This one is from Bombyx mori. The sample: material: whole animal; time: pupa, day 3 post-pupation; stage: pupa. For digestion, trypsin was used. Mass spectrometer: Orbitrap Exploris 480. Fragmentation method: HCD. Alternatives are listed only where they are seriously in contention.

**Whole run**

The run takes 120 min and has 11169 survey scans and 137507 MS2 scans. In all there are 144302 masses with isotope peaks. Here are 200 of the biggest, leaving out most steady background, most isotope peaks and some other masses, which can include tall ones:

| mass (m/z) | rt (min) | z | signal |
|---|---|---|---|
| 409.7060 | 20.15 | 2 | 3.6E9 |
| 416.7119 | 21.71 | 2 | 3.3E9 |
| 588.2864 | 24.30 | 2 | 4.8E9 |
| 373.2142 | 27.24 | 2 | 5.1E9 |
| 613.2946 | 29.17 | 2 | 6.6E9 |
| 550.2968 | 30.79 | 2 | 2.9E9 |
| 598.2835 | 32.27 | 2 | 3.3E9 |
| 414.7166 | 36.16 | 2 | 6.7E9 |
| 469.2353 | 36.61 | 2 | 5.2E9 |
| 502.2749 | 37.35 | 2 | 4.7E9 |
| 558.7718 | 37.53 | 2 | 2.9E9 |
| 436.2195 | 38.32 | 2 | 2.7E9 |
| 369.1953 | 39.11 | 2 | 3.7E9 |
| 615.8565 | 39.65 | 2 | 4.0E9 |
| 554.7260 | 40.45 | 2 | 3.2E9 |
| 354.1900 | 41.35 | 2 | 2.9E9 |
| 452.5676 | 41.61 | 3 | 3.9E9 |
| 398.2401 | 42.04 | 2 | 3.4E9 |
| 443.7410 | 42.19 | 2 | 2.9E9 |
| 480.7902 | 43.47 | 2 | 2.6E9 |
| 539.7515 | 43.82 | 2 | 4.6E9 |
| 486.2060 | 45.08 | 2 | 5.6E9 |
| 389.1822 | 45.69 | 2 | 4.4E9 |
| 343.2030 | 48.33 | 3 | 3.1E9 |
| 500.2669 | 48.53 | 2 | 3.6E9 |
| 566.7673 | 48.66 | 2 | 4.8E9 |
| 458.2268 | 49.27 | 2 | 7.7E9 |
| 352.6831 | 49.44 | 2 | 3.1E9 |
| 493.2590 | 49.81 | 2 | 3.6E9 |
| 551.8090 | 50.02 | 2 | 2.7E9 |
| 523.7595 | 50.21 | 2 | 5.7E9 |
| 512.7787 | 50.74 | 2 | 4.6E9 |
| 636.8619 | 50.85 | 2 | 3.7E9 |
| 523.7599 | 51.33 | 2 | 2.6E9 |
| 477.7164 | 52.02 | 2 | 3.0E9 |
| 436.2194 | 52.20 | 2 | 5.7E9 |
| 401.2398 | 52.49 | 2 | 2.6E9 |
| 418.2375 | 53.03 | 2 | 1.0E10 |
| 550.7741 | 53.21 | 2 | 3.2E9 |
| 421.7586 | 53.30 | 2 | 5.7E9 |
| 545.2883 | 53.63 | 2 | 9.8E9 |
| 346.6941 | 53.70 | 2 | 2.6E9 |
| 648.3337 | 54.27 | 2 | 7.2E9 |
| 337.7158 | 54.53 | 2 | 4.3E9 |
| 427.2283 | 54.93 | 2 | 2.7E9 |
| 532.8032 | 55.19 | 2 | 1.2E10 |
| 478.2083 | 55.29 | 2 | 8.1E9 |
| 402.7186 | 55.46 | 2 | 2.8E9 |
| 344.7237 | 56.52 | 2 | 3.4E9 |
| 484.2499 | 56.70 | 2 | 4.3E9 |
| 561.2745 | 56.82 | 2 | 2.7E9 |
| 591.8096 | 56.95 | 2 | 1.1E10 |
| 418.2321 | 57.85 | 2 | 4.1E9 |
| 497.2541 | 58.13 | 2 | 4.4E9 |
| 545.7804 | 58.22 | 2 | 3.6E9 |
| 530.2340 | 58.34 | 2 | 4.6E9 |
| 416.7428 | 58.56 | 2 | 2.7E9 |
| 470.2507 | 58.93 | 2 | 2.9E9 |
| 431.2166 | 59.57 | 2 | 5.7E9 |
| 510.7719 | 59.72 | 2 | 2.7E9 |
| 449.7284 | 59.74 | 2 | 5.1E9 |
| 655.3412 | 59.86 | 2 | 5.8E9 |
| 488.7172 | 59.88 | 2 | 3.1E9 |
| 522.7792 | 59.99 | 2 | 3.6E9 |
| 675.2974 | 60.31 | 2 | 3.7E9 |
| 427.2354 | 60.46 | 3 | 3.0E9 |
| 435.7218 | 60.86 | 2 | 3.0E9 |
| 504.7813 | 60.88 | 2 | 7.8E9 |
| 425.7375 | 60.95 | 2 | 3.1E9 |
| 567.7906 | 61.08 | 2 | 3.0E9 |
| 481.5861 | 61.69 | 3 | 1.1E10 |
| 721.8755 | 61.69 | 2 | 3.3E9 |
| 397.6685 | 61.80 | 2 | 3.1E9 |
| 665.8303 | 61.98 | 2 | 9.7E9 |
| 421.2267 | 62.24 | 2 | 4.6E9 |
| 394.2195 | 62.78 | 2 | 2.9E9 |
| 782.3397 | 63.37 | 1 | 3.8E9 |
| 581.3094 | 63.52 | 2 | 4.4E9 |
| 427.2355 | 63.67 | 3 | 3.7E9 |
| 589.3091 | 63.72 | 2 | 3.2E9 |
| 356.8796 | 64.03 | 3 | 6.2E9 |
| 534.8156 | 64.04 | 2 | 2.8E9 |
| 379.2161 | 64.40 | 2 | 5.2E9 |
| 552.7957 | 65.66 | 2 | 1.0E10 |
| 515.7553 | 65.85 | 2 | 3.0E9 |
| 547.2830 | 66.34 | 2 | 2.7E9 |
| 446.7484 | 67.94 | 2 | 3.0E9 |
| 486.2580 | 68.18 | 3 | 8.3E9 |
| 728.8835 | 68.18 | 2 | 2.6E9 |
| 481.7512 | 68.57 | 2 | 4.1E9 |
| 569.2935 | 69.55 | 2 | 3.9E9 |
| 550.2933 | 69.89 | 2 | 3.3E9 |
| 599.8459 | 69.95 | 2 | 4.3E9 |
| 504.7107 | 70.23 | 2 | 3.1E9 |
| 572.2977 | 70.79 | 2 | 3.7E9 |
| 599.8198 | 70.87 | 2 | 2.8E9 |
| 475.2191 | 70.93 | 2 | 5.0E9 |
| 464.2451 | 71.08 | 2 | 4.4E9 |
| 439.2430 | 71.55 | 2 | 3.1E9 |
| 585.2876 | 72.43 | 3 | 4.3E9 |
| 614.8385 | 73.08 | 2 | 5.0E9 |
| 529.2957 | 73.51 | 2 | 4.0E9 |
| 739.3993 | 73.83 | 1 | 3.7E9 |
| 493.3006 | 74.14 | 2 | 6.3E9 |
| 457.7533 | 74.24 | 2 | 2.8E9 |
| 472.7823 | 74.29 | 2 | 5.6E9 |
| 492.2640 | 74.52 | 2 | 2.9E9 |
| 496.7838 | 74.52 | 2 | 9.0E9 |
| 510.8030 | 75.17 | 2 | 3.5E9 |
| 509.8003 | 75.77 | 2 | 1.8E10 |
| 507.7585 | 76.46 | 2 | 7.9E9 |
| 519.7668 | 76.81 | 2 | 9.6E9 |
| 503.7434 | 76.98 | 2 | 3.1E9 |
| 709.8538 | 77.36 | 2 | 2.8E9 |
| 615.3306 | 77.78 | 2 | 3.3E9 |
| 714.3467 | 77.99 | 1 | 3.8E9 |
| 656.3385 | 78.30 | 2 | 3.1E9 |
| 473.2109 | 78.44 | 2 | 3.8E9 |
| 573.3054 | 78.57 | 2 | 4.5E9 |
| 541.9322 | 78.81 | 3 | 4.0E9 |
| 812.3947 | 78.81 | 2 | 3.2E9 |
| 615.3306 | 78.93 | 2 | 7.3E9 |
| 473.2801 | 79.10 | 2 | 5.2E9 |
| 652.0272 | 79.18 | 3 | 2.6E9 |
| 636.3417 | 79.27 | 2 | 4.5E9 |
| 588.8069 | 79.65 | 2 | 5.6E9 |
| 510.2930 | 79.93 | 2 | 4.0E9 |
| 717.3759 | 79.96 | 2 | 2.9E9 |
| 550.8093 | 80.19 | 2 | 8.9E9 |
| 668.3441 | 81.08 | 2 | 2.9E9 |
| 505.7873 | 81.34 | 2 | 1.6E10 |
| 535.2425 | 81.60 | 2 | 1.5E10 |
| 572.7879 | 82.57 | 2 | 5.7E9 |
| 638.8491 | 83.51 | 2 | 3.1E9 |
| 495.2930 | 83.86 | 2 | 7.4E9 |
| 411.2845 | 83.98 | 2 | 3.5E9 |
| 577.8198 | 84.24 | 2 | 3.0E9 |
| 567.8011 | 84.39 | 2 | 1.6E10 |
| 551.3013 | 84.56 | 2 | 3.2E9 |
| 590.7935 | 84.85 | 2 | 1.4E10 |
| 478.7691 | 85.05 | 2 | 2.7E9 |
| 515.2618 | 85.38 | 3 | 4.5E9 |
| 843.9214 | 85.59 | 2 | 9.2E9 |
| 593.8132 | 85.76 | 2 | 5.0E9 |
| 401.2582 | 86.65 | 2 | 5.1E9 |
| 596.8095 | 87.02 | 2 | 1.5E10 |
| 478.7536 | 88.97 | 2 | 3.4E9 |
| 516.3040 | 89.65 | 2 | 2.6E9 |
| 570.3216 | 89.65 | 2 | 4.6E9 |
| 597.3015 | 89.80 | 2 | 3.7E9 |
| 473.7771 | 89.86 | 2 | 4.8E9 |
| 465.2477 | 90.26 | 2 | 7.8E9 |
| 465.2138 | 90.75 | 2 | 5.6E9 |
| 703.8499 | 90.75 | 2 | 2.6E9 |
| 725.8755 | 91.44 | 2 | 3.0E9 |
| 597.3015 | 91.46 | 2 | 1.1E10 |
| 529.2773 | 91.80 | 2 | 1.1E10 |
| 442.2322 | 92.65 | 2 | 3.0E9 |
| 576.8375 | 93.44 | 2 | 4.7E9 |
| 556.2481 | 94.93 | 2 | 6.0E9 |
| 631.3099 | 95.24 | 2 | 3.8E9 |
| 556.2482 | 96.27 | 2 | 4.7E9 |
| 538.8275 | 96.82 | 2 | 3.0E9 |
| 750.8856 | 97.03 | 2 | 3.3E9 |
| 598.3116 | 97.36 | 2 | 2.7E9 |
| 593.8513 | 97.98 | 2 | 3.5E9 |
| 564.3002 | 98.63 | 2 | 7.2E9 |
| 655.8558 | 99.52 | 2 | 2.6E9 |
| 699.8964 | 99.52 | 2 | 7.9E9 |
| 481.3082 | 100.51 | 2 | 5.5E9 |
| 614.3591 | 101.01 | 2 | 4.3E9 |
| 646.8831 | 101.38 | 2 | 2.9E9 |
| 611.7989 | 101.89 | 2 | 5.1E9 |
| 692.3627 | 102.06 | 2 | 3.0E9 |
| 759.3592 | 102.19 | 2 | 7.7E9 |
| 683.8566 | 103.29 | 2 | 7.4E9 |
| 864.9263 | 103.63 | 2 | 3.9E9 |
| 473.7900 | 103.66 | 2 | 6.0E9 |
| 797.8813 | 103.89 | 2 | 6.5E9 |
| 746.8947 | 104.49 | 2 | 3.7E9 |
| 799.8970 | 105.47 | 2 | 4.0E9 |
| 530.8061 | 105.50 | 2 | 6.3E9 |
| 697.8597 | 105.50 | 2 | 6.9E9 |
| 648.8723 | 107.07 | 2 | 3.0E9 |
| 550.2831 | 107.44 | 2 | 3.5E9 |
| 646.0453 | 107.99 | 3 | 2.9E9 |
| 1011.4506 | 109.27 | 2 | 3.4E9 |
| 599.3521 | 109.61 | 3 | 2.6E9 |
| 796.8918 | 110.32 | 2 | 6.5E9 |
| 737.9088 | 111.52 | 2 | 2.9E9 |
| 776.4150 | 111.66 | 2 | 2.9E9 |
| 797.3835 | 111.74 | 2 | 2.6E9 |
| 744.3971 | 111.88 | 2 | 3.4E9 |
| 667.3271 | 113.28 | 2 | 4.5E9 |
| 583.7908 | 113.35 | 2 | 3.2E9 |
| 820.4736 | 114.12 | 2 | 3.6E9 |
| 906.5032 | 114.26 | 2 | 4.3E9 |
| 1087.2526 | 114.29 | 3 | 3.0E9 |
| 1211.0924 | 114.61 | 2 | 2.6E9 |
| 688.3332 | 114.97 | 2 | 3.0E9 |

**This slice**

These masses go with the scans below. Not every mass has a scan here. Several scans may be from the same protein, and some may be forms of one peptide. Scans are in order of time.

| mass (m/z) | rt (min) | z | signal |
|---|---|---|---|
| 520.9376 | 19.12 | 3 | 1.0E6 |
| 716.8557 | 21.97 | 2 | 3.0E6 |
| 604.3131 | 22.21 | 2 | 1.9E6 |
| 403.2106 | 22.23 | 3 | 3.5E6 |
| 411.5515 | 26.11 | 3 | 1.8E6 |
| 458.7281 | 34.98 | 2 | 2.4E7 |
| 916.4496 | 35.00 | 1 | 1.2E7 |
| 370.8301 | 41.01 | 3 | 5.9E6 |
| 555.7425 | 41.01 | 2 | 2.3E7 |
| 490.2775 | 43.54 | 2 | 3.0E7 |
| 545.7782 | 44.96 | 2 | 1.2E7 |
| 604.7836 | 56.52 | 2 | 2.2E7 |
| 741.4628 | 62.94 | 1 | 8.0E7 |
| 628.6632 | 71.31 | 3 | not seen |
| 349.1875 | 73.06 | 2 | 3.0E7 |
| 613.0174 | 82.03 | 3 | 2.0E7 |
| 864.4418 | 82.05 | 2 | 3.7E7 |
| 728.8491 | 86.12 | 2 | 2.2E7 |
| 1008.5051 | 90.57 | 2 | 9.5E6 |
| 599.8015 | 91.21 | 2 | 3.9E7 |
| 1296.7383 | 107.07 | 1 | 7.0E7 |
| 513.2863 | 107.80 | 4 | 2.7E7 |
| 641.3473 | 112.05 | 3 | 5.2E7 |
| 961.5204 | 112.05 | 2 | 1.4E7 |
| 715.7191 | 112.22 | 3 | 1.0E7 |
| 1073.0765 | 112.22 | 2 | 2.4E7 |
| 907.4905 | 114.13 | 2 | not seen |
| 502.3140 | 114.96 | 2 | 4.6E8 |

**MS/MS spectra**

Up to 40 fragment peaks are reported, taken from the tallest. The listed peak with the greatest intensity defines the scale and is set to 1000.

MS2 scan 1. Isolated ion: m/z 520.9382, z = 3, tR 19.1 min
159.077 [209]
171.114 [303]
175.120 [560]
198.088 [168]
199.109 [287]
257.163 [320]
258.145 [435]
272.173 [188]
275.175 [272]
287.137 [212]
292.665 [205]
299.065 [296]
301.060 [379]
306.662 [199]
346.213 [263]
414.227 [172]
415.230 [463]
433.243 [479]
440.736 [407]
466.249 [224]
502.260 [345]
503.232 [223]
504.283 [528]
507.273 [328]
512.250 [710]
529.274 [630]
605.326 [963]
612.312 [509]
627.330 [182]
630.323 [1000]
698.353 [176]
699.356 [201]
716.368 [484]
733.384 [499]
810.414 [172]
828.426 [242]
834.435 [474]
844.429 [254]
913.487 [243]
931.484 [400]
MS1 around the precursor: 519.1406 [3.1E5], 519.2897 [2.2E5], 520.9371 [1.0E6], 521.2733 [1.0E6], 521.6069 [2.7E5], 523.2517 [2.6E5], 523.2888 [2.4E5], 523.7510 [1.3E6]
ID: KGSAANTPTQTASAQK
Estimated confidence: very high
Protein: ENTH domain-containing protein (A0A8R2DQD0)
Annotation:
| m/z | ion |
|---|---|
| 159.08 | int. SA |
| 199.11 | b5-H2O²⁺ |
| 257.16 | y2-H2O |
| 258.15 | y2-NH3 |
| 275.18 | y2 |
| 287.14 | int. ANT |
| 306.66 | b7-H2O²⁺ |
| 346.21 | y3 |
| 415.23 | b5 |
| 433.24 | y4 |
| 466.25 | y9²⁺ |
| 504.28 | y5 |
| 512.25 | b6-NH3 |
| 529.27 | b6 |
| 605.33 | y6 |
| 612.31 | b7-H2O |
| 630.32 | b7 |
| 716.37 | y7-NH3 |
| 733.38 | y7 |
| 810.41 | b9-H2O |
| 828.43 | b9 |
| 834.44 | y8 |
| 913.49 | y9-H2O |
| 931.48 | y9 |

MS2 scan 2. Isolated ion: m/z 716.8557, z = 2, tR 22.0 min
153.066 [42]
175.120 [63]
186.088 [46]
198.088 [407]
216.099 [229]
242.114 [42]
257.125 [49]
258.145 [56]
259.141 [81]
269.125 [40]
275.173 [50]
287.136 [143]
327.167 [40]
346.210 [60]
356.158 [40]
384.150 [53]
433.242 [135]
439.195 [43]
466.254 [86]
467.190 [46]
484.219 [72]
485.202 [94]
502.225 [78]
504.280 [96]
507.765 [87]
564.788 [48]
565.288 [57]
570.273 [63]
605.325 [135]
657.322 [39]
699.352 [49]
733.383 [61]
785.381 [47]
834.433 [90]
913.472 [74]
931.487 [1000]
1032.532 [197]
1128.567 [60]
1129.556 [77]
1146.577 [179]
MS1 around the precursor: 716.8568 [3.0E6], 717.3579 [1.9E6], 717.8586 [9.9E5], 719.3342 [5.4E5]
Relative to scan 1, the neutral mass is about 128.10 Da lighter. The peaks in common include scan 1's y3, y4, y5, y6, y7, y8, y9 and y9²⁺. Shifted by that mass: scan 1's b5 to 287.14 (b4 here), b7 to 502.23 (b6 here).
ID: GSAANTPTQTASAQK
Estimated confidence: very high
Protein: ENTH domain-containing protein (A0A8R2DQD0)
Annotation:
| m/z | ion |
|---|---|
| 186.09 | int. AN |
| 198.09 | b3-H2O |
| 216.10 | b3 |
| 257.13 | int. AAN |
| 258.15 | y2-NH3 |
| 259.14 | a4 |
| 269.13 | b4-H2O |
| 275.17 | y2 |
| 287.14 | b4 |
| 327.17 | int. PTQ |
| 346.21 | y3 |
| 384.15 | b5-NH3 |
| 433.24 | y4 |
| 466.25 | y9²⁺ |
| 484.22 | b6-H2O |
| 485.20 | b6-NH3 |
| 502.23 | b6 |
| 504.28 | y5 |
| 507.77 | y10-H2O²⁺ |
| 564.79 | y11-H2O²⁺ |
| 565.29 | y11-H2O²⁺ isotope |
| 605.33 | y6 |
| 733.38 | y7 |
| 834.43 | y8 |
| 913.47 | y9-H2O |
| 931.49 | y9 |
| 1032.53 | y10 |
| 1128.57 | y11-H2O |
| 1129.56 | y11-NH3 |
| 1146.58 | y11 |

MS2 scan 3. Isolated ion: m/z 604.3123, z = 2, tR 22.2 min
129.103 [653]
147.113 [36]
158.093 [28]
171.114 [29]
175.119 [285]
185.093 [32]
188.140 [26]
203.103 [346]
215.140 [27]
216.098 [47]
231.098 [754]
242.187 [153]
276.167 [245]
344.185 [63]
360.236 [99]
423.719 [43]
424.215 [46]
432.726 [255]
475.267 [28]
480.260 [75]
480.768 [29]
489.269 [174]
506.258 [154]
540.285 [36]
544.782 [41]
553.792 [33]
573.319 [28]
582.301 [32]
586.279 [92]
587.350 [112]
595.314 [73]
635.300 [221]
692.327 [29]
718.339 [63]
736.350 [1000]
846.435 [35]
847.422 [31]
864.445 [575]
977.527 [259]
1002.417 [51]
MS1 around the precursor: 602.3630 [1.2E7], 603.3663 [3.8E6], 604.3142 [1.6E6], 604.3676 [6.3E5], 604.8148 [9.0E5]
ID: TEIKTETETR
Estimated confidence: very high
Protein: Uncharacterized protein (A0A8R2ATU7)
Annotation:
| m/z | ion |
|---|---|
| 158.09 | y1-NH3 |
| 175.12 | y1 |
| 203.10 | a2 |
| 231.10 | b2 |
| 242.19 | int. IK |
| 276.17 | y2 |
| 344.19 | b3 |
| 423.72 | y7-H2O²⁺ |
| 424.22 | y7-NH3²⁺ |
| 432.73 | y7²⁺ |
| 480.26 | y8-H2O²⁺ |
| 489.27 | y8²⁺ |
| 506.26 | y4 |
| 544.78 | y9-H2O²⁺ |
| 553.79 | y9²⁺ |
| 595.31 | prec-H2O²⁺ |
| 635.30 | y5 |
| 718.34 | y6-H2O |
| 736.35 | y6 |
| 846.44 | y7-H2O |
| 847.42 | y7-NH3 |
| 864.45 | y7 |
| 977.53 | y8 |

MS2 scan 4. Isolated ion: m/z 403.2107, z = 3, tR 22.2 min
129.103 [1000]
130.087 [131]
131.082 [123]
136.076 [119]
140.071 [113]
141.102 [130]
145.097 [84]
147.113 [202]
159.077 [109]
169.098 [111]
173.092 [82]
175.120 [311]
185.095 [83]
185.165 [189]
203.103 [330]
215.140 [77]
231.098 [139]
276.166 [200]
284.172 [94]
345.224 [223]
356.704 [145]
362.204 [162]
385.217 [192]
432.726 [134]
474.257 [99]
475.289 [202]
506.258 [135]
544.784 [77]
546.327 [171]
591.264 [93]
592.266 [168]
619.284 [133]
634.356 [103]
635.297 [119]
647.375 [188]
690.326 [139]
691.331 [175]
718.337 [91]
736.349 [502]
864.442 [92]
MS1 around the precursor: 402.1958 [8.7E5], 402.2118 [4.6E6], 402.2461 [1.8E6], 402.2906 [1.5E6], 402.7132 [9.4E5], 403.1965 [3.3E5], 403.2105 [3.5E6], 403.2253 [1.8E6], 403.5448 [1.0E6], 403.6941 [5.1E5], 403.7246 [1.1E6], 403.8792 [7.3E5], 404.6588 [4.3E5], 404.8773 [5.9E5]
The same neutral mass as scan 3, at another charge and at about the same time. Shared peaks include that scan's b2, y1, y2, y4, y5, y6, y7 and y7²⁺.
ID: TEIKTETETR
Estimated confidence: very high
Protein: Uncharacterized protein (A0A8R2ATU7)
Annotation:
| m/z | ion |
|---|---|
| 175.12 | y1 |
| 203.10 | a2 |
| 231.10 | b2 |
| 276.17 | y2 |
| 432.73 | y7²⁺ |
| 506.26 | y4 |
| 544.78 | y9-H2O²⁺ |
| 635.30 | y5 |
| 718.34 | y6-H2O |
| 736.35 | y6 |
| 864.44 | y7 |

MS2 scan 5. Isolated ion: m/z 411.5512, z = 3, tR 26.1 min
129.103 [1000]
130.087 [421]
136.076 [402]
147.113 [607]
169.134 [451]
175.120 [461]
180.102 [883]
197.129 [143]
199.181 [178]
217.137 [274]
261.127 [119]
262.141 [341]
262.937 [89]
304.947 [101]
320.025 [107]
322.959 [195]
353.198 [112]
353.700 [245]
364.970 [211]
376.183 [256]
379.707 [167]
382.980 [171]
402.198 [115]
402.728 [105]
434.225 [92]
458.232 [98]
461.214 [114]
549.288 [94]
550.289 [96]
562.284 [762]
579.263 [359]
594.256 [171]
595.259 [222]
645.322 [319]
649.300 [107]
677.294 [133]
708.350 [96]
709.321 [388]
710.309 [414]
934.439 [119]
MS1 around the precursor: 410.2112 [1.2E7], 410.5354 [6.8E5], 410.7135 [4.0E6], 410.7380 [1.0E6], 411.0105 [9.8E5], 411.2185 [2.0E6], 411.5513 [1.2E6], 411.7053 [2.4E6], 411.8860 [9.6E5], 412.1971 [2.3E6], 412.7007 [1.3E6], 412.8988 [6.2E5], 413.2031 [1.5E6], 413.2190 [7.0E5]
ID: VAKEEEIESAK
Estimated confidence: high
Protein: Uncharacterized protein (A0A8R2ATU7)
Annotation:
| m/z | ion |
|---|---|
| 129.10 | y1-H2O |
| 130.09 | y1-NH3 |
| 147.11 | y1 |
| 434.23 | y4 |
| 934.44 | y8 |

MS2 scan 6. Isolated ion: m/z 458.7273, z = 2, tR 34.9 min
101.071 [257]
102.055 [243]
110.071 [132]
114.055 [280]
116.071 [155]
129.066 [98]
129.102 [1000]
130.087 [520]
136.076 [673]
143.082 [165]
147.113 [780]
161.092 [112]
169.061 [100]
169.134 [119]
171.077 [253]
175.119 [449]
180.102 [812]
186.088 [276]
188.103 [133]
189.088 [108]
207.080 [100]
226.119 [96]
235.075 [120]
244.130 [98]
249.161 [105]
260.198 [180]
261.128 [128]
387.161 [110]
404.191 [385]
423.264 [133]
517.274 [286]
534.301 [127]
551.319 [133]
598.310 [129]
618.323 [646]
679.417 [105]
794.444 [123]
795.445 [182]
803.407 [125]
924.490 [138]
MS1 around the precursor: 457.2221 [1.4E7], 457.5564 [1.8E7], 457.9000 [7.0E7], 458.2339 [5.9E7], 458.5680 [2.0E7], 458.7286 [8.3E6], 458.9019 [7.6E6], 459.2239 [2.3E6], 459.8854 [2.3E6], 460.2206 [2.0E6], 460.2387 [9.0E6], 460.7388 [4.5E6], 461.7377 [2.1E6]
ID: (ac)-AGQTINDR
Estimated confidence: very high
Protein: ENTH domain-containing protein (A0A8R2DQD0)
Annotation:
| m/z | ion |
|---|---|
| 101.07 | Q immonium |
| 114.06 | b1 |
| 143.08 | a2 |
| 171.08 | b2 |
| 175.12 | y1 |
| 387.16 | y3-NH3 |
| 404.19 | y3 |
| 517.27 | y4 |
| 618.32 | y5 |
| 803.41 | y7 |
Looks chimeric with: IM(ox)STEDKQYLK (3+, m/z 457.90): y1 147.11, y2 260.20, b2 261.13, y3 423.26, y4 551.32, y5 679.42, y6 794.44

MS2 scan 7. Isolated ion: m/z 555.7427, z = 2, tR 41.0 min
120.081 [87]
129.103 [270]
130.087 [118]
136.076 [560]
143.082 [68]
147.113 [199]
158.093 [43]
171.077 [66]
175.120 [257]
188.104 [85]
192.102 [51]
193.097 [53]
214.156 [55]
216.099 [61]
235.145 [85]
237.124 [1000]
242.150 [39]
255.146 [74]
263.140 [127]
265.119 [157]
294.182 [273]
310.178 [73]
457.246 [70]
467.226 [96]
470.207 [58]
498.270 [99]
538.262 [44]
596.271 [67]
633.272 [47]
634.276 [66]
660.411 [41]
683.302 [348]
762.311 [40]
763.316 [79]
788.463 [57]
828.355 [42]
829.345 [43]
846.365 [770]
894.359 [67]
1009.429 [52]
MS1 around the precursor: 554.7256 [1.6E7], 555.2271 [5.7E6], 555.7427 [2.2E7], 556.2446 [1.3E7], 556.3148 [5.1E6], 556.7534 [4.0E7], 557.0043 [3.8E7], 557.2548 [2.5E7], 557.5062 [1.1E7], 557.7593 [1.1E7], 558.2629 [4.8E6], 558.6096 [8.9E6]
ID: TYYSEYER
Estimated confidence: very high
Protein: Uncharacterized protein (A0A8R2ATU7)
Annotation:
| m/z | ion |
|---|---|
| 136.08 | Y immonium |
| 158.09 | y1-NH3 |
| 175.12 | y1 |
| 237.12 | a2 |
| 265.12 | b2 |
| 467.23 | y3 |
| 596.27 | y4 |
| 683.30 | y5 |
| 828.36 | y6-H2O |
| 829.35 | y6-NH3 |
| 846.37 | y6 |
| 1009.43 | y7 |

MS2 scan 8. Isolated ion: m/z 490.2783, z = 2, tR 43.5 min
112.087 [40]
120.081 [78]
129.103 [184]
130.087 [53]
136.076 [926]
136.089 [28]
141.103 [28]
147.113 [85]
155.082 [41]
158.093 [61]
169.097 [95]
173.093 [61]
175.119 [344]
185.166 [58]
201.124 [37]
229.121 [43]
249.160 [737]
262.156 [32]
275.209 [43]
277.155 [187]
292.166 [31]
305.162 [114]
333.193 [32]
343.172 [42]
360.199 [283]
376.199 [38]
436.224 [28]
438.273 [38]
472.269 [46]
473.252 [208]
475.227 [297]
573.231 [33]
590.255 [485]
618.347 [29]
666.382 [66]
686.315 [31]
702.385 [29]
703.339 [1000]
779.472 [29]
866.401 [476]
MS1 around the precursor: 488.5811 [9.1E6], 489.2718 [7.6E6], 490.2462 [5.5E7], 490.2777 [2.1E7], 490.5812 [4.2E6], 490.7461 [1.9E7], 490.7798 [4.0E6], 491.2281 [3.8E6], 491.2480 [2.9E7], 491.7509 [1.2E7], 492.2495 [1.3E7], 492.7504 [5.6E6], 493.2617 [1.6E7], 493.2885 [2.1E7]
ID: EALDLYKK
Estimated confidence: very high
Protein: ENTH domain-containing protein (A0A8R2DQD0)
Annotation:
| m/z | ion |
|---|---|
| 129.10 | y1-H2O |
| 130.09 | y1-NH3 |
| 136.08 | Y immonium |
| 147.11 | y1 |
| 173.09 | a2 |
| 275.21 | y2 |
| 438.27 | y3 |
| 666.38 | y5 |
| 779.47 | y6 |

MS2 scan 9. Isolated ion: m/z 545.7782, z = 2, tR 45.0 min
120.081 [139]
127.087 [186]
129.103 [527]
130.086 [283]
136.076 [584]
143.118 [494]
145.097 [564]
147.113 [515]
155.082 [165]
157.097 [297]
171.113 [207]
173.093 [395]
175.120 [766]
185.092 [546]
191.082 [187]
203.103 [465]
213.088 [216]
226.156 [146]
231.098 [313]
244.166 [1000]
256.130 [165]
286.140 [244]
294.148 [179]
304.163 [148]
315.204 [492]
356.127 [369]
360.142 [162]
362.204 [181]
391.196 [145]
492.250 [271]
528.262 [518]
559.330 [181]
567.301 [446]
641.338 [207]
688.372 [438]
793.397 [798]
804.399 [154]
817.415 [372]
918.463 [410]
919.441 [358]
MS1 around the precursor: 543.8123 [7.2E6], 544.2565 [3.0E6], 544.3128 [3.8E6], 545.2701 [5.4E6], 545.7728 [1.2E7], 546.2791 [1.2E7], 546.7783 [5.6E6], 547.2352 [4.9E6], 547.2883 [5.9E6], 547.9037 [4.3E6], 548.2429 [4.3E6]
ID: ATTEEMIAPK
Estimated confidence: very high
Protein: ENTH domain-containing protein (A0A8R2DQD0)
Annotation:
| m/z | ion |
|---|---|
| 129.10 | y1-H2O |
| 130.09 | y1-NH3 |
| 145.10 | a2 |
| 147.11 | y1 |
| 155.08 | b2-H2O |
| 173.09 | b2 |
| 226.16 | y2-H2O |
| 244.17 | y2 |
| 256.13 | b3-H2O |
| 315.20 | y3 |
| 360.14 | int. TEE |
| 559.33 | y5 |
| 688.37 | y6 |
| 817.42 | y7 |
| 918.46 | y8 |

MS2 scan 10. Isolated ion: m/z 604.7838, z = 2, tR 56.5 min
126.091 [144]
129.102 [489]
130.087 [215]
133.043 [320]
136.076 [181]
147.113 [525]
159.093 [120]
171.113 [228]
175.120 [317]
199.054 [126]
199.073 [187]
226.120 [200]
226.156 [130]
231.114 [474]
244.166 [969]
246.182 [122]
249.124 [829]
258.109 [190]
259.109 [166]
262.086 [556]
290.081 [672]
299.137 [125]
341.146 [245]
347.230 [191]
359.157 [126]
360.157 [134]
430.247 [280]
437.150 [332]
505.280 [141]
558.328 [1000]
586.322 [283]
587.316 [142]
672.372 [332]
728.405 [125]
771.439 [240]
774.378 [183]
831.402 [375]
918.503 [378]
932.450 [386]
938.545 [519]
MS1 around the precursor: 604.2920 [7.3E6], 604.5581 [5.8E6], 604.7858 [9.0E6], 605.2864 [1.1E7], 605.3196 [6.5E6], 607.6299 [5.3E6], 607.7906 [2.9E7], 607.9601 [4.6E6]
ID: EFTGSQEWPK
Estimated confidence: very high
Protein: Uncharacterized protein (A0A8R2ATU7)
Annotation:
| m/z | ion |
|---|---|
| 129.10 | y1-H2O |
| 130.09 | y1-NH3 |
| 147.11 | y1 |
| 159.09 | W immonium |
| 226.16 | y2-H2O |
| 244.17 | y2 |
| 249.12 | a2 |
| 259.11 | b2-H2O |
| 360.16 | b3-H2O |
| 430.25 | y3 |
| 774.38 | y6 |
| 831.40 | y7 |
| 932.45 | y8 |

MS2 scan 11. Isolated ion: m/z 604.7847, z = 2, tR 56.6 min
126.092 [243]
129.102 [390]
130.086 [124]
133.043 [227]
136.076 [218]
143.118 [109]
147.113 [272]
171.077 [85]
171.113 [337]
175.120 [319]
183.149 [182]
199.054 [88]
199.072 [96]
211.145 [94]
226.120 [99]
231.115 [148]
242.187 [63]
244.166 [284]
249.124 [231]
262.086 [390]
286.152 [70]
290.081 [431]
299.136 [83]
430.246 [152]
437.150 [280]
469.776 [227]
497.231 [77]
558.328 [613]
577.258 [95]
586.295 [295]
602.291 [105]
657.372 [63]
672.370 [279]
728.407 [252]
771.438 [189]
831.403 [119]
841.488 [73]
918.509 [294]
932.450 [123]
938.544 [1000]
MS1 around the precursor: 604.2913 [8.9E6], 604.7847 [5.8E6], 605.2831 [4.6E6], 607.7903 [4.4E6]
The same precursor as scan 10 and at about the same time. Recurring here: that scan's y1, y2, y3, y7 and y8.
ID: EFTGSQEWPK
Estimated confidence: high
Protein: Uncharacterized protein (A0A8R2ATU7)
Annotation:
| m/z | ion |
|---|---|
| 129.10 | y1-H2O |
| 130.09 | y1-NH3 |
| 147.11 | y1 |
| 244.17 | y2 |
| 249.12 | a2 |
| 430.25 | y3 |
| 831.40 | y7 |
| 932.45 | y8 |

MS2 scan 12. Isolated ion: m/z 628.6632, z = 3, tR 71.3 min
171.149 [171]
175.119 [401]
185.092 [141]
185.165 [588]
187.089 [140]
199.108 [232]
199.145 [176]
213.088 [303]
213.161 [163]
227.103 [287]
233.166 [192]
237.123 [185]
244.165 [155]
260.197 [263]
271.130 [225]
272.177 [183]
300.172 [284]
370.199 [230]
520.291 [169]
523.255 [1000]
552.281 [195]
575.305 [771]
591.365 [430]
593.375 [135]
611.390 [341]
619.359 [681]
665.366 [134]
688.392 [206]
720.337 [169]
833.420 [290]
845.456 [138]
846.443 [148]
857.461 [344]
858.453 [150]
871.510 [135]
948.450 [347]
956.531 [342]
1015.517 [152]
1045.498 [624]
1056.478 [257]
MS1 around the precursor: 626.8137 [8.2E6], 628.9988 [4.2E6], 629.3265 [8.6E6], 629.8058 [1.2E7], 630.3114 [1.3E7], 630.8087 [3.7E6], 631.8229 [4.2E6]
ID: RYISVPESTYIPTETK
Estimated confidence: high
Protein: Uncharacterized protein (A0A8R2ATU7)
Annotation:
| m/z | ion |
|---|---|
| 520.29 | b4 |
| 575.31 | y5 |
| 591.37 | a5 |
| 619.36 | b5 |
| 688.39 | y6 |
| 845.46 | b7 |
| 1015.52 | b9-H2O |

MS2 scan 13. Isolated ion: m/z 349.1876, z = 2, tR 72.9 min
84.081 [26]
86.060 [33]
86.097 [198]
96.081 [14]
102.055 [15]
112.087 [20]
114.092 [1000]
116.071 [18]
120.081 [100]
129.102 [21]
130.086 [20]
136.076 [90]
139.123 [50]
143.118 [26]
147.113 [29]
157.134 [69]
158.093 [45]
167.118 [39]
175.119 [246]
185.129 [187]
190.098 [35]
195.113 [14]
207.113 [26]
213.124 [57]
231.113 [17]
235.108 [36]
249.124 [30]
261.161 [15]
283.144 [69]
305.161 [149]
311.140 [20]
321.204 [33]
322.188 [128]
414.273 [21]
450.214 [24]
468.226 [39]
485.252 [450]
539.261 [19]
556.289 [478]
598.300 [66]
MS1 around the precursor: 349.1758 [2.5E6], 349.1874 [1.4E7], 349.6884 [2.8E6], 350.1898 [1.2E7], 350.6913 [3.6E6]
ID: unidentified

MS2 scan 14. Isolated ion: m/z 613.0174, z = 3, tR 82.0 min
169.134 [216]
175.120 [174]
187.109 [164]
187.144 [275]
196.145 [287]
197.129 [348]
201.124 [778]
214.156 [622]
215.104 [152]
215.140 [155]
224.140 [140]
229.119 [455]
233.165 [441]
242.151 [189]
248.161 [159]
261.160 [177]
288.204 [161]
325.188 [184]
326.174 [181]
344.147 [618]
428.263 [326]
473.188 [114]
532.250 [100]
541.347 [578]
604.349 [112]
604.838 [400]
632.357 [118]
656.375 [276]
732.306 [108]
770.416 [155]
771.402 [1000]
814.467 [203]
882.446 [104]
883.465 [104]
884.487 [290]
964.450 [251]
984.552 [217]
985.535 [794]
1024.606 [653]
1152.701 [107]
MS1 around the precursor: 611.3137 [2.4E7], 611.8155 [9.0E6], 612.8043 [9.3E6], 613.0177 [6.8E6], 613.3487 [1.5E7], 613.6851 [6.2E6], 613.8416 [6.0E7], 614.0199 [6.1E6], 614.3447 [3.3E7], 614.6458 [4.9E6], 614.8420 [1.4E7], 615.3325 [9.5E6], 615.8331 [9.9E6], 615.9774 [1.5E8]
ID: VEDVEIKPIGPAEVITK
Estimated confidence: high
Protein: Uncharacterized protein (A0A8R2ATU7)
Annotation:
| m/z | ion |
|---|---|
| 201.12 | a2 |
| 229.12 | b2 |
| 248.16 | y2 |
| 344.15 | b3 |
| 473.19 | int. EDVE |
| 814.47 | y8 |
| 1024.61 | y10 |
| 1152.70 | y11 |

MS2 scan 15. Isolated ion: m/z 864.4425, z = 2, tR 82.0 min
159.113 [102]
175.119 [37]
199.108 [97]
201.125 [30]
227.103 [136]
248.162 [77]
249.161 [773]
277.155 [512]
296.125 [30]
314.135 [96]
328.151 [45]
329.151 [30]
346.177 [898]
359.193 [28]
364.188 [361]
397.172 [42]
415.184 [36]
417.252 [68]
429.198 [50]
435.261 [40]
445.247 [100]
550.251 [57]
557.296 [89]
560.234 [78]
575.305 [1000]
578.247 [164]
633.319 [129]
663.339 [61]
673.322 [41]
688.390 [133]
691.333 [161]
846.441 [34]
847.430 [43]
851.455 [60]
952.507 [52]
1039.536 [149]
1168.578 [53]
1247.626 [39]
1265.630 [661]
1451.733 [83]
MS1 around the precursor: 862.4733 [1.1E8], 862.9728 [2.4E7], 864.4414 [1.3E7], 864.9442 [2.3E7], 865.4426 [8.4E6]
Compared with scan 12, this peptide measures about 156.10 Da lighter. Shared peaks include scan 12's y5 and y6. Moved by the same mass: scan 12's b4 to 364.19 (b3 here).
ID: YISVPESTYIPTETK
Estimated confidence: very high
Protein: Uncharacterized protein (A0A8R2ATU7)
Annotation:
| m/z | ion |
|---|---|
| 199.11 | int. PT |
| 201.13 | int. IS |
| 227.10 | int. PE |
| 248.16 | y2 |
| 249.16 | a2 |
| 277.16 | b2 |
| 296.13 | int. PES-H2O |
| 314.14 | int. PES |
| 328.15 | int. PTE |
| 346.18 | b3-H2O |
| 359.19 | y3-H2O |
| 364.19 | b3 |
| 415.18 | int. PEST |
| 429.20 | int. PTET |
| 445.25 | b4-H2O |
| 557.30 | y5-H2O |
| 575.31 | y5 |
| 578.25 | int. PESTY |
| 633.32 | y11²⁺ |
| 688.39 | y6 |
| 691.33 | int. PESTYI |
| 851.46 | y7 |
| 952.51 | y8 |
| 1039.54 | y9 |
| 1168.58 | y10 |
| 1247.63 | y11-H2O |
| 1265.63 | y11 |
| 1451.73 | y13 |

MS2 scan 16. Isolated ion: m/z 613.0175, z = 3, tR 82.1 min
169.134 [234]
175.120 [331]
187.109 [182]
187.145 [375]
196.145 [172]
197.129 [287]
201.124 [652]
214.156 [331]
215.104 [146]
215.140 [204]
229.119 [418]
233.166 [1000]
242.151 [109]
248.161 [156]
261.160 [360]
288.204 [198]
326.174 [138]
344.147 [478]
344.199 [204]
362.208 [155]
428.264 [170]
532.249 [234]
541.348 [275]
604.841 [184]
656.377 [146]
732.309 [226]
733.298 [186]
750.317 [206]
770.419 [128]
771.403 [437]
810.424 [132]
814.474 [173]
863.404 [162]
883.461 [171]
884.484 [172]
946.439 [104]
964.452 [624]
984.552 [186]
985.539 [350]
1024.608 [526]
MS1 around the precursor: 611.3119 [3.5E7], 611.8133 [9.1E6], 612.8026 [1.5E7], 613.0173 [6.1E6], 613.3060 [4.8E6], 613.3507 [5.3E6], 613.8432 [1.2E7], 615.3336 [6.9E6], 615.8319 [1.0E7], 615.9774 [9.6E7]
The same precursor as scan 14 and at about the same time. Shared peaks include scan 14's b2, b3, y2, y8 and y10.
ID: VEDVEIKPIGPAEVITK
Estimated confidence: high
Protein: Uncharacterized protein (A0A8R2ATU7)
Annotation:
| m/z | ion |
|---|---|
| 201.12 | a2 |
| 229.12 | b2 |
| 248.16 | y2 |
| 344.15 | b3 |
| 814.47 | y8 |
| 1024.61 | y10 |

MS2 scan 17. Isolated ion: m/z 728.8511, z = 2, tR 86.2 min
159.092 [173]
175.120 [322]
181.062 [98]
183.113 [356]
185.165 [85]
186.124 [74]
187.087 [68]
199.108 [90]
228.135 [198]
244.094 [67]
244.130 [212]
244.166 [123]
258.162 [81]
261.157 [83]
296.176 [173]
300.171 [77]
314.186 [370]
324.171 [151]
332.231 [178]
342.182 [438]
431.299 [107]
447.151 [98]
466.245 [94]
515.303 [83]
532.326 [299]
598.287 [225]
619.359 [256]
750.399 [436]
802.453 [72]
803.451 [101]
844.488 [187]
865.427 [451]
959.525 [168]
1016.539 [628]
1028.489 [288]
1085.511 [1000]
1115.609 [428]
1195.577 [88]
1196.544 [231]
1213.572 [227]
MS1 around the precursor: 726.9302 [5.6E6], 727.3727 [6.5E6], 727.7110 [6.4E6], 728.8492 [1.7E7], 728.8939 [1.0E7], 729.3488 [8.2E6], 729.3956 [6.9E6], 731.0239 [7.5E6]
ID: SGVQGYDMSPFIR
Estimated confidence: very high
Protein: a variant or close relative of ENTH domain-containing protein (A0A8R2DQD0)
Annotation:
| m/z | ion |
|---|---|
| 175.12 | y1 |
| 228.14 | int. VQ |
| 244.13 | b3 |
| 515.30 | y4-NH3 |
| 532.33 | y4 |
| 598.29 | y10-H2O²⁺ |
| 619.36 | y5 |
| 750.40 | y6 |
| 865.43 | y7 |
| 1028.49 | y8 |
| 1085.51 | y9 |
| 1196.54 | y10-NH3 |
| 1213.57 | y10 |

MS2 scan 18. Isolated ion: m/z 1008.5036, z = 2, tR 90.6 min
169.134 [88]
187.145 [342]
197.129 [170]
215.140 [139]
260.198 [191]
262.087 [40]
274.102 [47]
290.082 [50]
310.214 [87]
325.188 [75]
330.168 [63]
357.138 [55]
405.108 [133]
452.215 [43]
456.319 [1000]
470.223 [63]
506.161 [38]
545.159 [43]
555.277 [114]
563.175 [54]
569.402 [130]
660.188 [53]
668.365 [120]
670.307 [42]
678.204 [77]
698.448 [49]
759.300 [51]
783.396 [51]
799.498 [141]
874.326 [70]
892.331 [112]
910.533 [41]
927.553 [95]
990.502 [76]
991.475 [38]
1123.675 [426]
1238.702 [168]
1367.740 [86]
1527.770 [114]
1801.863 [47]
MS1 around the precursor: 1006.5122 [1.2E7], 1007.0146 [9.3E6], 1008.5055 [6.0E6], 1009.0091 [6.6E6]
ID: TLDGTC(cam)EDPVQTEIPVIK picked at isotope +1
Estimated confidence: very high
Protein: Uncharacterized protein (A0A8R2ATU7)
Annotation:
| m/z | ion |
|---|---|
| 187.15 | a2 |
| 197.13 | b2-H2O |
| 215.14 | b2 |
| 260.20 | y2 |
| 262.09 | int. TC(cam) |
| 274.10 | int. DGT |
| 290.08 | int. C(cam)E |
| 310.21 | int. IPV |
| 325.19 | int. PVQ |
| 330.17 | b3 |
| 405.11 | int. C(cam)ED |
| 456.32 | y4 |
| 470.22 | b5-H2O |
| 555.28 | int. PVQTE |
| 569.40 | y5 |
| 668.37 | int. PVQTEI |
| 698.45 | y6 |
| 759.30 | b7-H2O |
| 799.50 | y7 |
| 874.33 | b8-H2O |
| 892.33 | b8 |
| 910.53 | y8-NH3 |
| 927.55 | y8 |
| 1123.68 | y10 |
| 1238.70 | y11 |
| 1367.74 | y12 |
| 1527.77 | y13 |

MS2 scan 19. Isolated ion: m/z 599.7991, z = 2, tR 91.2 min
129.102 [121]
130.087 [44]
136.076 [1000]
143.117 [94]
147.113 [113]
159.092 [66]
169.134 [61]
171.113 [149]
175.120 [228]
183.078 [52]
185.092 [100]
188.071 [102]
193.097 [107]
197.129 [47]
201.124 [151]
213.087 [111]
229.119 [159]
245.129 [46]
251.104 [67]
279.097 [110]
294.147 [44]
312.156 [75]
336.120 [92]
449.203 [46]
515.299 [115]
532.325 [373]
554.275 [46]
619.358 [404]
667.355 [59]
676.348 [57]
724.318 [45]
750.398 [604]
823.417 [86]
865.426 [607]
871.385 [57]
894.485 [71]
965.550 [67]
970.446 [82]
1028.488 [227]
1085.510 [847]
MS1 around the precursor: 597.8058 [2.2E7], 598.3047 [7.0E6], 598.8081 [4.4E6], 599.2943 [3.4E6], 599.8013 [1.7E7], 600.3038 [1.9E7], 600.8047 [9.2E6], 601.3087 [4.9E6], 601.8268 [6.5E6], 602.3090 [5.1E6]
ID: IGYDMSPFIR
Estimated confidence: very high
Protein: ENTH domain-containing protein (A0A8R2DQD0)
Annotation:
| m/z | ion |
|---|---|
| 136.08 | Y immonium |
| 143.12 | a2 |
| 171.11 | b2 |
| 175.12 | y1 |
| 185.09 | int. SP |
| 245.13 | int. PF |
| 251.10 | int. YD-CO |
| 279.10 | int. YD |
| 336.12 | int. GYD |
| 449.20 | b4 |
| 515.30 | y4-NH3 |
| 532.33 | y4 |
| 619.36 | y5 |
| 750.40 | y6 |
| 865.43 | y7 |
| 1028.49 | y8 |
| 1085.51 | y9 |

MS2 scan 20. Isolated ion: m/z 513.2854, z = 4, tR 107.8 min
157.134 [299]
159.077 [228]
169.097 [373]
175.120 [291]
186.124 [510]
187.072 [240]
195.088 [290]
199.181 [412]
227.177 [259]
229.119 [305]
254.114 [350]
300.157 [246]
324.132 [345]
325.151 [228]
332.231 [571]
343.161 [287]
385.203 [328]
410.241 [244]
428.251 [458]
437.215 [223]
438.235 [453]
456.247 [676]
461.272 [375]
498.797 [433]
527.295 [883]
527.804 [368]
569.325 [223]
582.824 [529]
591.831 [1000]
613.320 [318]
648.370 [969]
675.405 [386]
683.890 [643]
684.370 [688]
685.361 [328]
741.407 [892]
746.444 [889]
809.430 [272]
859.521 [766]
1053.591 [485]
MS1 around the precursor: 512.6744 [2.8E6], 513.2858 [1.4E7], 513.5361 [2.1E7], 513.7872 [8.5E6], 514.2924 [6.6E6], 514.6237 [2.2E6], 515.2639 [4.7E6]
ID: APSSLLDALEGHLATLEGKK
Estimated confidence: very high
Protein: ENTH domain-containing protein (A0A8R2DQD0)
Annotation:
| m/z | ion |
|---|---|
| 159.08 | int. DA-CO |
| 169.10 | b2 |
| 186.12 | int. GK |
| 187.07 | int. DA |
| 195.09 | int. GH |
| 199.18 | int. LL-CO |
| 227.18 | int. LL |
| 229.12 | int. LD |
| 300.16 | int. LDA |
| 324.13 | int. EGH |
| 325.15 | b4-H2O |
| 332.23 | y3 |
| 343.16 | b4 |
| 428.25 | a5 |
| 437.22 | int. LEGH |
| 438.24 | b5-H2O |
| 456.25 | b5 |
| 461.27 | y4 |
| 498.80 | y9²⁺ |
| 569.33 | b6 |
| 582.82 | y11-H2O²⁺ |
| 591.83 | y11²⁺ |
| 613.32 | int. PSSLLD |
| 648.37 | y12²⁺ |
| 675.41 | y6 |
| 683.89 | y13²⁺ |
| 684.37 | b7 |
| 741.41 | y14²⁺ |
| 746.44 | y7 |
| 859.52 | y8 |
| 1053.59 | y10 |

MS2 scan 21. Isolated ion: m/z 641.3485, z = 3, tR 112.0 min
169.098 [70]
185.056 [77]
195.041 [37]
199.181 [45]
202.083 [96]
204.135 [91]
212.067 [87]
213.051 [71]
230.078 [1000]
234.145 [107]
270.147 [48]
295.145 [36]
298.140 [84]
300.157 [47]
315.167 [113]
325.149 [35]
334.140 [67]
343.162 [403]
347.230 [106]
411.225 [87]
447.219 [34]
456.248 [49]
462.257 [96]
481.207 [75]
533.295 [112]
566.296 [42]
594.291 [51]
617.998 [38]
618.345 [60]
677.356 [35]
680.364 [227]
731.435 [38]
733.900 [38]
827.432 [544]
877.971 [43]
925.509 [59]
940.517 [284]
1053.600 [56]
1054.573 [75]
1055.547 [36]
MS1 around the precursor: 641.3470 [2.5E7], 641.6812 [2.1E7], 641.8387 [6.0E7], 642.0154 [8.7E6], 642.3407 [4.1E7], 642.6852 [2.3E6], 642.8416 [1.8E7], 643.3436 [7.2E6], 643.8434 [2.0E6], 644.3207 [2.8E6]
Against scan 20, this peptide measures about 128.09 Da lighter. Shared peaks include that scan's b2, b4 and b5. Moved by the same mass, divided by the ion's charge: scan 20's y7 to 618.35 (y6 here), y8 to 731.44 (y7 here), y10 to 925.51 (y9 here), y14²⁺ to 677.36 (y13²⁺ here).
ID: APSSLLDALEGHLATLEGK
Estimated confidence: very high
Protein: ENTH domain-containing protein (A0A8R2DQD0)
Annotation:
| m/z | ion |
|---|---|
| 169.10 | b2 |
| 204.14 | y2 |
| 300.16 | int. LDA |
| 315.17 | y3-H2O |
| 325.15 | b4-H2O |
| 343.16 | b4 |
| 456.25 | b5 |
| 618.35 | y6 |
| 677.36 | y13²⁺ |
| 731.44 | y7 |
| 733.90 | y14²⁺ |
| 925.51 | y9 |
Looks chimeric with: DNLLFFADLSK (2+, m/z 641.84): b2 230.08, y2 234.15, y3 347.23, y4 462.26, y5 533.30, y6 680.36, y7 827.43, y8 940.52, y9 1053.60

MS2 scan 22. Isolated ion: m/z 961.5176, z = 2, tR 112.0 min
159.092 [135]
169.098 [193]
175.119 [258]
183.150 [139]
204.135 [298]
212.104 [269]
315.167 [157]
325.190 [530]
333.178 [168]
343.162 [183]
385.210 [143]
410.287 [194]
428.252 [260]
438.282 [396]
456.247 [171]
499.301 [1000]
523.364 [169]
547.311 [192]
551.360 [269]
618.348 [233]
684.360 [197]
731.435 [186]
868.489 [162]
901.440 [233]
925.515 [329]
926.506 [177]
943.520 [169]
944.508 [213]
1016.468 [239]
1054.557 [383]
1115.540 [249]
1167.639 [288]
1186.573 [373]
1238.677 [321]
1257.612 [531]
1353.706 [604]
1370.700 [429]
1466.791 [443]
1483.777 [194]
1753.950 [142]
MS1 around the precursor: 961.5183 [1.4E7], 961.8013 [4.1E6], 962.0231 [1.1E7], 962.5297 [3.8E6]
The same neutral mass as scan 21, at another charge and at about the same time. Recurring here: scan 21's b2, b4, b5, y2, y6, y7 and y9.
ID: APSSLLDALEGHLATLEGK
Estimated confidence: very high
Protein: ENTH domain-containing protein (A0A8R2DQD0)
Annotation:
| m/z | ion |
|---|---|
| 169.10 | b2 |
| 204.14 | y2 |
| 315.17 | y3-H2O |
| 333.18 | y3 |
| 343.16 | b4 |
| 385.21 | int. PSSL |
| 428.25 | y4-H2O |
| 456.25 | b5 |
| 547.31 | y5 |
| 618.35 | y6 |
| 684.36 | b7 |
| 731.44 | y7 |
| 868.49 | b9 |
| 925.52 | y9 |
| 1167.64 | y11 |
| 1238.68 | y12 |
| 1353.71 | y13 |
| 1466.79 | y14 |
| 1753.95 | y17 |

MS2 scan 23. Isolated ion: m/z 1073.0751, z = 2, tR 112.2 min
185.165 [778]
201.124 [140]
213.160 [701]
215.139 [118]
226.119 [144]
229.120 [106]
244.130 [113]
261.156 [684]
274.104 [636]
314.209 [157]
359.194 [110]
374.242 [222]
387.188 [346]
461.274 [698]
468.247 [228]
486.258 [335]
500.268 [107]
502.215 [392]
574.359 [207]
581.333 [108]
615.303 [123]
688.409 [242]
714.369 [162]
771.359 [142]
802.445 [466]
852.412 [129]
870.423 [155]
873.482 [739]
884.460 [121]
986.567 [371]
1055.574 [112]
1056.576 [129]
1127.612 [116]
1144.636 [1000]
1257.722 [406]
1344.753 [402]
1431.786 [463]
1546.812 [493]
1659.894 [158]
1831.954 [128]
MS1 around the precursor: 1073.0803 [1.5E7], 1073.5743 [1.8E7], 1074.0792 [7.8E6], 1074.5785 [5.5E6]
ID: VLTGDLDSSLASLANNLSINK
Estimated confidence: very high
Protein: ENTH domain-containing protein (A0A8R2DQD0)
Annotation:
| m/z | ion |
|---|---|
| 185.17 | a2 |
| 201.12 | int. SL |
| 213.16 | b2 |
| 215.14 | int. LT |
| 229.12 | int. DL |
| 244.13 | y2-NH3 |
| 261.16 | y2 |
| 274.10 | int. TGD |
| 314.21 | b3 |
| 359.19 | int. SSLA |
| 374.24 | y3 |
| 387.19 | int. LTGD |
| 461.27 | y4 |
| 468.25 | b5-H2O |
| 486.26 | b5 |
| 574.36 | y5 |
| 581.33 | b6-H2O |
| 714.37 | b7 |
| 802.45 | y7 |
| 870.42 | b9-H2O |
| 873.48 | y8 |
| 986.57 | y9 |
| 1056.58 | y10-NH3 |
| 1127.61 | y11-NH3 |
| 1144.64 | y11 |
| 1257.72 | y12 |
| 1344.75 | y13 |
| 1431.79 | y14 |
| 1546.81 | y15 |
| 1659.89 | y16 |
| 1831.95 | y18 |

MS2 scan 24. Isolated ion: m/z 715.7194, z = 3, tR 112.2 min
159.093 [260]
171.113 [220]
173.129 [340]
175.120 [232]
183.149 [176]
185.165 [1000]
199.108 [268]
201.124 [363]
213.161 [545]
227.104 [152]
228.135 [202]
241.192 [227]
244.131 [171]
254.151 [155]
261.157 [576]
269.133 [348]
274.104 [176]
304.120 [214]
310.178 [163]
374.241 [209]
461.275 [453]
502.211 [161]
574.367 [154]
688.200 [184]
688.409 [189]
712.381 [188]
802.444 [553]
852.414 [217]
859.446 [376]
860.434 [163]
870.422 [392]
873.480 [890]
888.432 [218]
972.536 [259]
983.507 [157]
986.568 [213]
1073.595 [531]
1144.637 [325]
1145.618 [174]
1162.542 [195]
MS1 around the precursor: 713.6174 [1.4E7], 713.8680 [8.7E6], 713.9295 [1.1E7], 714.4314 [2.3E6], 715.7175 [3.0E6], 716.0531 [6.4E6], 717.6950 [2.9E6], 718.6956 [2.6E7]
Same neutral mass as scan 23, at another charge and at about the same time. Shared peaks include scan 23's b2, y2, y3, y4, y7, y8, y9 and y11.
ID: VLTGDLDSSLASLANNLSINK
Estimated confidence: very high
Protein: ENTH domain-containing protein (A0A8R2DQD0)
Annotation:
| m/z | ion |
|---|---|
| 173.13 | int. SL-CO |
| 185.17 | a2 |
| 201.12 | int. SL |
| 213.16 | b2 |
| 228.14 | int. NL |
| 244.13 | y2-NH3 |
| 261.16 | y2 |
| 274.10 | int. TGD |
| 374.24 | y3 |
| 461.28 | y4 |
| 688.41 | y6 |
| 802.44 | y7 |
| 860.43 | a9 |
| 870.42 | b9-H2O |
| 873.48 | y8 |
| 888.43 | b9 |
| 983.51 | b10-H2O |
| 986.57 | y9 |
| 1073.60 | y10 |
| 1144.64 | y11 |

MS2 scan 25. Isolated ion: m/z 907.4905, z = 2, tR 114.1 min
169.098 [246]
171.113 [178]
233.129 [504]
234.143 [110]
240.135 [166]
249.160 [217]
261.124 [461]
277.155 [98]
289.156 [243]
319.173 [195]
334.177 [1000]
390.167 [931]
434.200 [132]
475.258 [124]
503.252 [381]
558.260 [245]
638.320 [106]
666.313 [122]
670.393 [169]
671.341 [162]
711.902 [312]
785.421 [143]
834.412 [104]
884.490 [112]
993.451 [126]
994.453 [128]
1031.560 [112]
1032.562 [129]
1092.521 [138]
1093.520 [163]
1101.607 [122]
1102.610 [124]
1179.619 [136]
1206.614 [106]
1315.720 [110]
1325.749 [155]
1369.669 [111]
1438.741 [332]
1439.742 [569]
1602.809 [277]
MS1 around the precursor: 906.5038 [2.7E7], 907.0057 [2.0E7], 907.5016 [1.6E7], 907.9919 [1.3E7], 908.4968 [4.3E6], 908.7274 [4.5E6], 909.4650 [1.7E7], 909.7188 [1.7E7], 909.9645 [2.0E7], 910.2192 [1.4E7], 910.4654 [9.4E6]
ID: LDYPPAAAALLIDDSLR
Estimated confidence: low
Protein: ENTH domain-containing protein (A0A8R2DQD0), if the peptide is right
Annotation:
| m/z | ion |
|---|---|
| 711.90 | y14²⁺ |
| 1325.75 | y13 |
| 1439.74 | b14 |
Looks chimeric with: GLYLPAPYEIYPYFFVDSHVISK (3+, m/z 906.80): b2 171.11, y2 234.14, b3 334.18, y6 670.39, y7 785.42, y8 884.49, y12 1438.74

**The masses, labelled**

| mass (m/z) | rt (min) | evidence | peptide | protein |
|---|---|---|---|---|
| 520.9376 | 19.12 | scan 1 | KGSAANTPTQTASAQK | ENTH domain-containing protein (A0A8R2DQD0) |
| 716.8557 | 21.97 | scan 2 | GSAANTPTQTASAQK | ENTH domain-containing protein (A0A8R2DQD0) |
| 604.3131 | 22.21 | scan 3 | TEIKTETETR | Uncharacterized protein (A0A8R2ATU7) |
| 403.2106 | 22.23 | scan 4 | TEIKTETETR | Uncharacterized protein (A0A8R2ATU7) |
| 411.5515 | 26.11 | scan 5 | VAKEEEIESAK | Uncharacterized protein (A0A8R2ATU7) |
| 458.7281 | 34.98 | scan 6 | (ac)-AGQTINDR | ENTH domain-containing protein (A0A8R2DQD0) |
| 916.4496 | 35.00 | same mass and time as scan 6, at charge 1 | (ac)-AGQTINDR | ENTH domain-containing protein (A0A8R2DQD0) |
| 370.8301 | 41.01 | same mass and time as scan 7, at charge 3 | TYYSEYER | Uncharacterized protein (A0A8R2ATU7) |
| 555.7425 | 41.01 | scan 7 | TYYSEYER | Uncharacterized protein (A0A8R2ATU7) |
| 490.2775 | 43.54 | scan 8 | EALDLYKK | ENTH domain-containing protein (A0A8R2DQD0) |
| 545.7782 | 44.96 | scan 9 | ATTEEMIAPK | ENTH domain-containing protein (A0A8R2DQD0) |
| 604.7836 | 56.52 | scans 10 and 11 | EFTGSQEWPK | Uncharacterized protein (A0A8R2ATU7) |
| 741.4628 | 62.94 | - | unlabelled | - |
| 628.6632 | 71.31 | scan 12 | RYISVPESTYIPTETK | Uncharacterized protein (A0A8R2ATU7) |
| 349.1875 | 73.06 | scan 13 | unlabelled | - |
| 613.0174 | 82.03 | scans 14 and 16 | VEDVEIKPIGPAEVITK | Uncharacterized protein (A0A8R2ATU7) |
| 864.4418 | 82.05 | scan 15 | YISVPESTYIPTETK | Uncharacterized protein (A0A8R2ATU7) |
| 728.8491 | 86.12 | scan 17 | SGVQGYDMSPFIR | a variant or close relative of ENTH domain-containing protein (A0A8R2DQD0) |
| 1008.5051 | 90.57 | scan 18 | TLDGTC(cam)EDPVQTEIPVIK picked at isotope +1 | Uncharacterized protein (A0A8R2ATU7) |
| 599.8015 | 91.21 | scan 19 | IGYDMSPFIR | ENTH domain-containing protein (A0A8R2DQD0) |
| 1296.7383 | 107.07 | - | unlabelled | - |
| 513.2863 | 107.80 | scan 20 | APSSLLDALEGHLATLEGKK | ENTH domain-containing protein (A0A8R2DQD0) |
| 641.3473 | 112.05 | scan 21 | APSSLLDALEGHLATLEGK | ENTH domain-containing protein (A0A8R2DQD0) |
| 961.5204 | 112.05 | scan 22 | APSSLLDALEGHLATLEGK | ENTH domain-containing protein (A0A8R2DQD0) |
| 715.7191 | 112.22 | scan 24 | VLTGDLDSSLASLANNLSINK | ENTH domain-containing protein (A0A8R2DQD0) |
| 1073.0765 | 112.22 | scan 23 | VLTGDLDSSLASLANNLSINK | ENTH domain-containing protein (A0A8R2DQD0) |
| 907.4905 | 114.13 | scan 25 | LDYPPAAAALLIDDSLR (uncertain) | ENTH domain-containing protein (A0A8R2DQD0), if the peptide is right |
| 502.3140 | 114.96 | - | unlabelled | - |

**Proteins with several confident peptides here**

- Scans 1, 2, 6, 8, 9, 17, 19, 20, 21, 22, 23 and 24: 10 peptides of ENTH domain-containing protein (A0A8R2DQD0) or of its close relatives. Scan 25 may belong here too.
- Scans 3, 4, 5, 7, 10, 11, 12, 14, 15, 16 and 18: 8 peptides of Uncharacterized protein (A0A8R2ATU7). These scans cover residues 326-335, 489-499, 674-690, 730-747, 1090-1113 and 1200-1209 of its 1321 residues.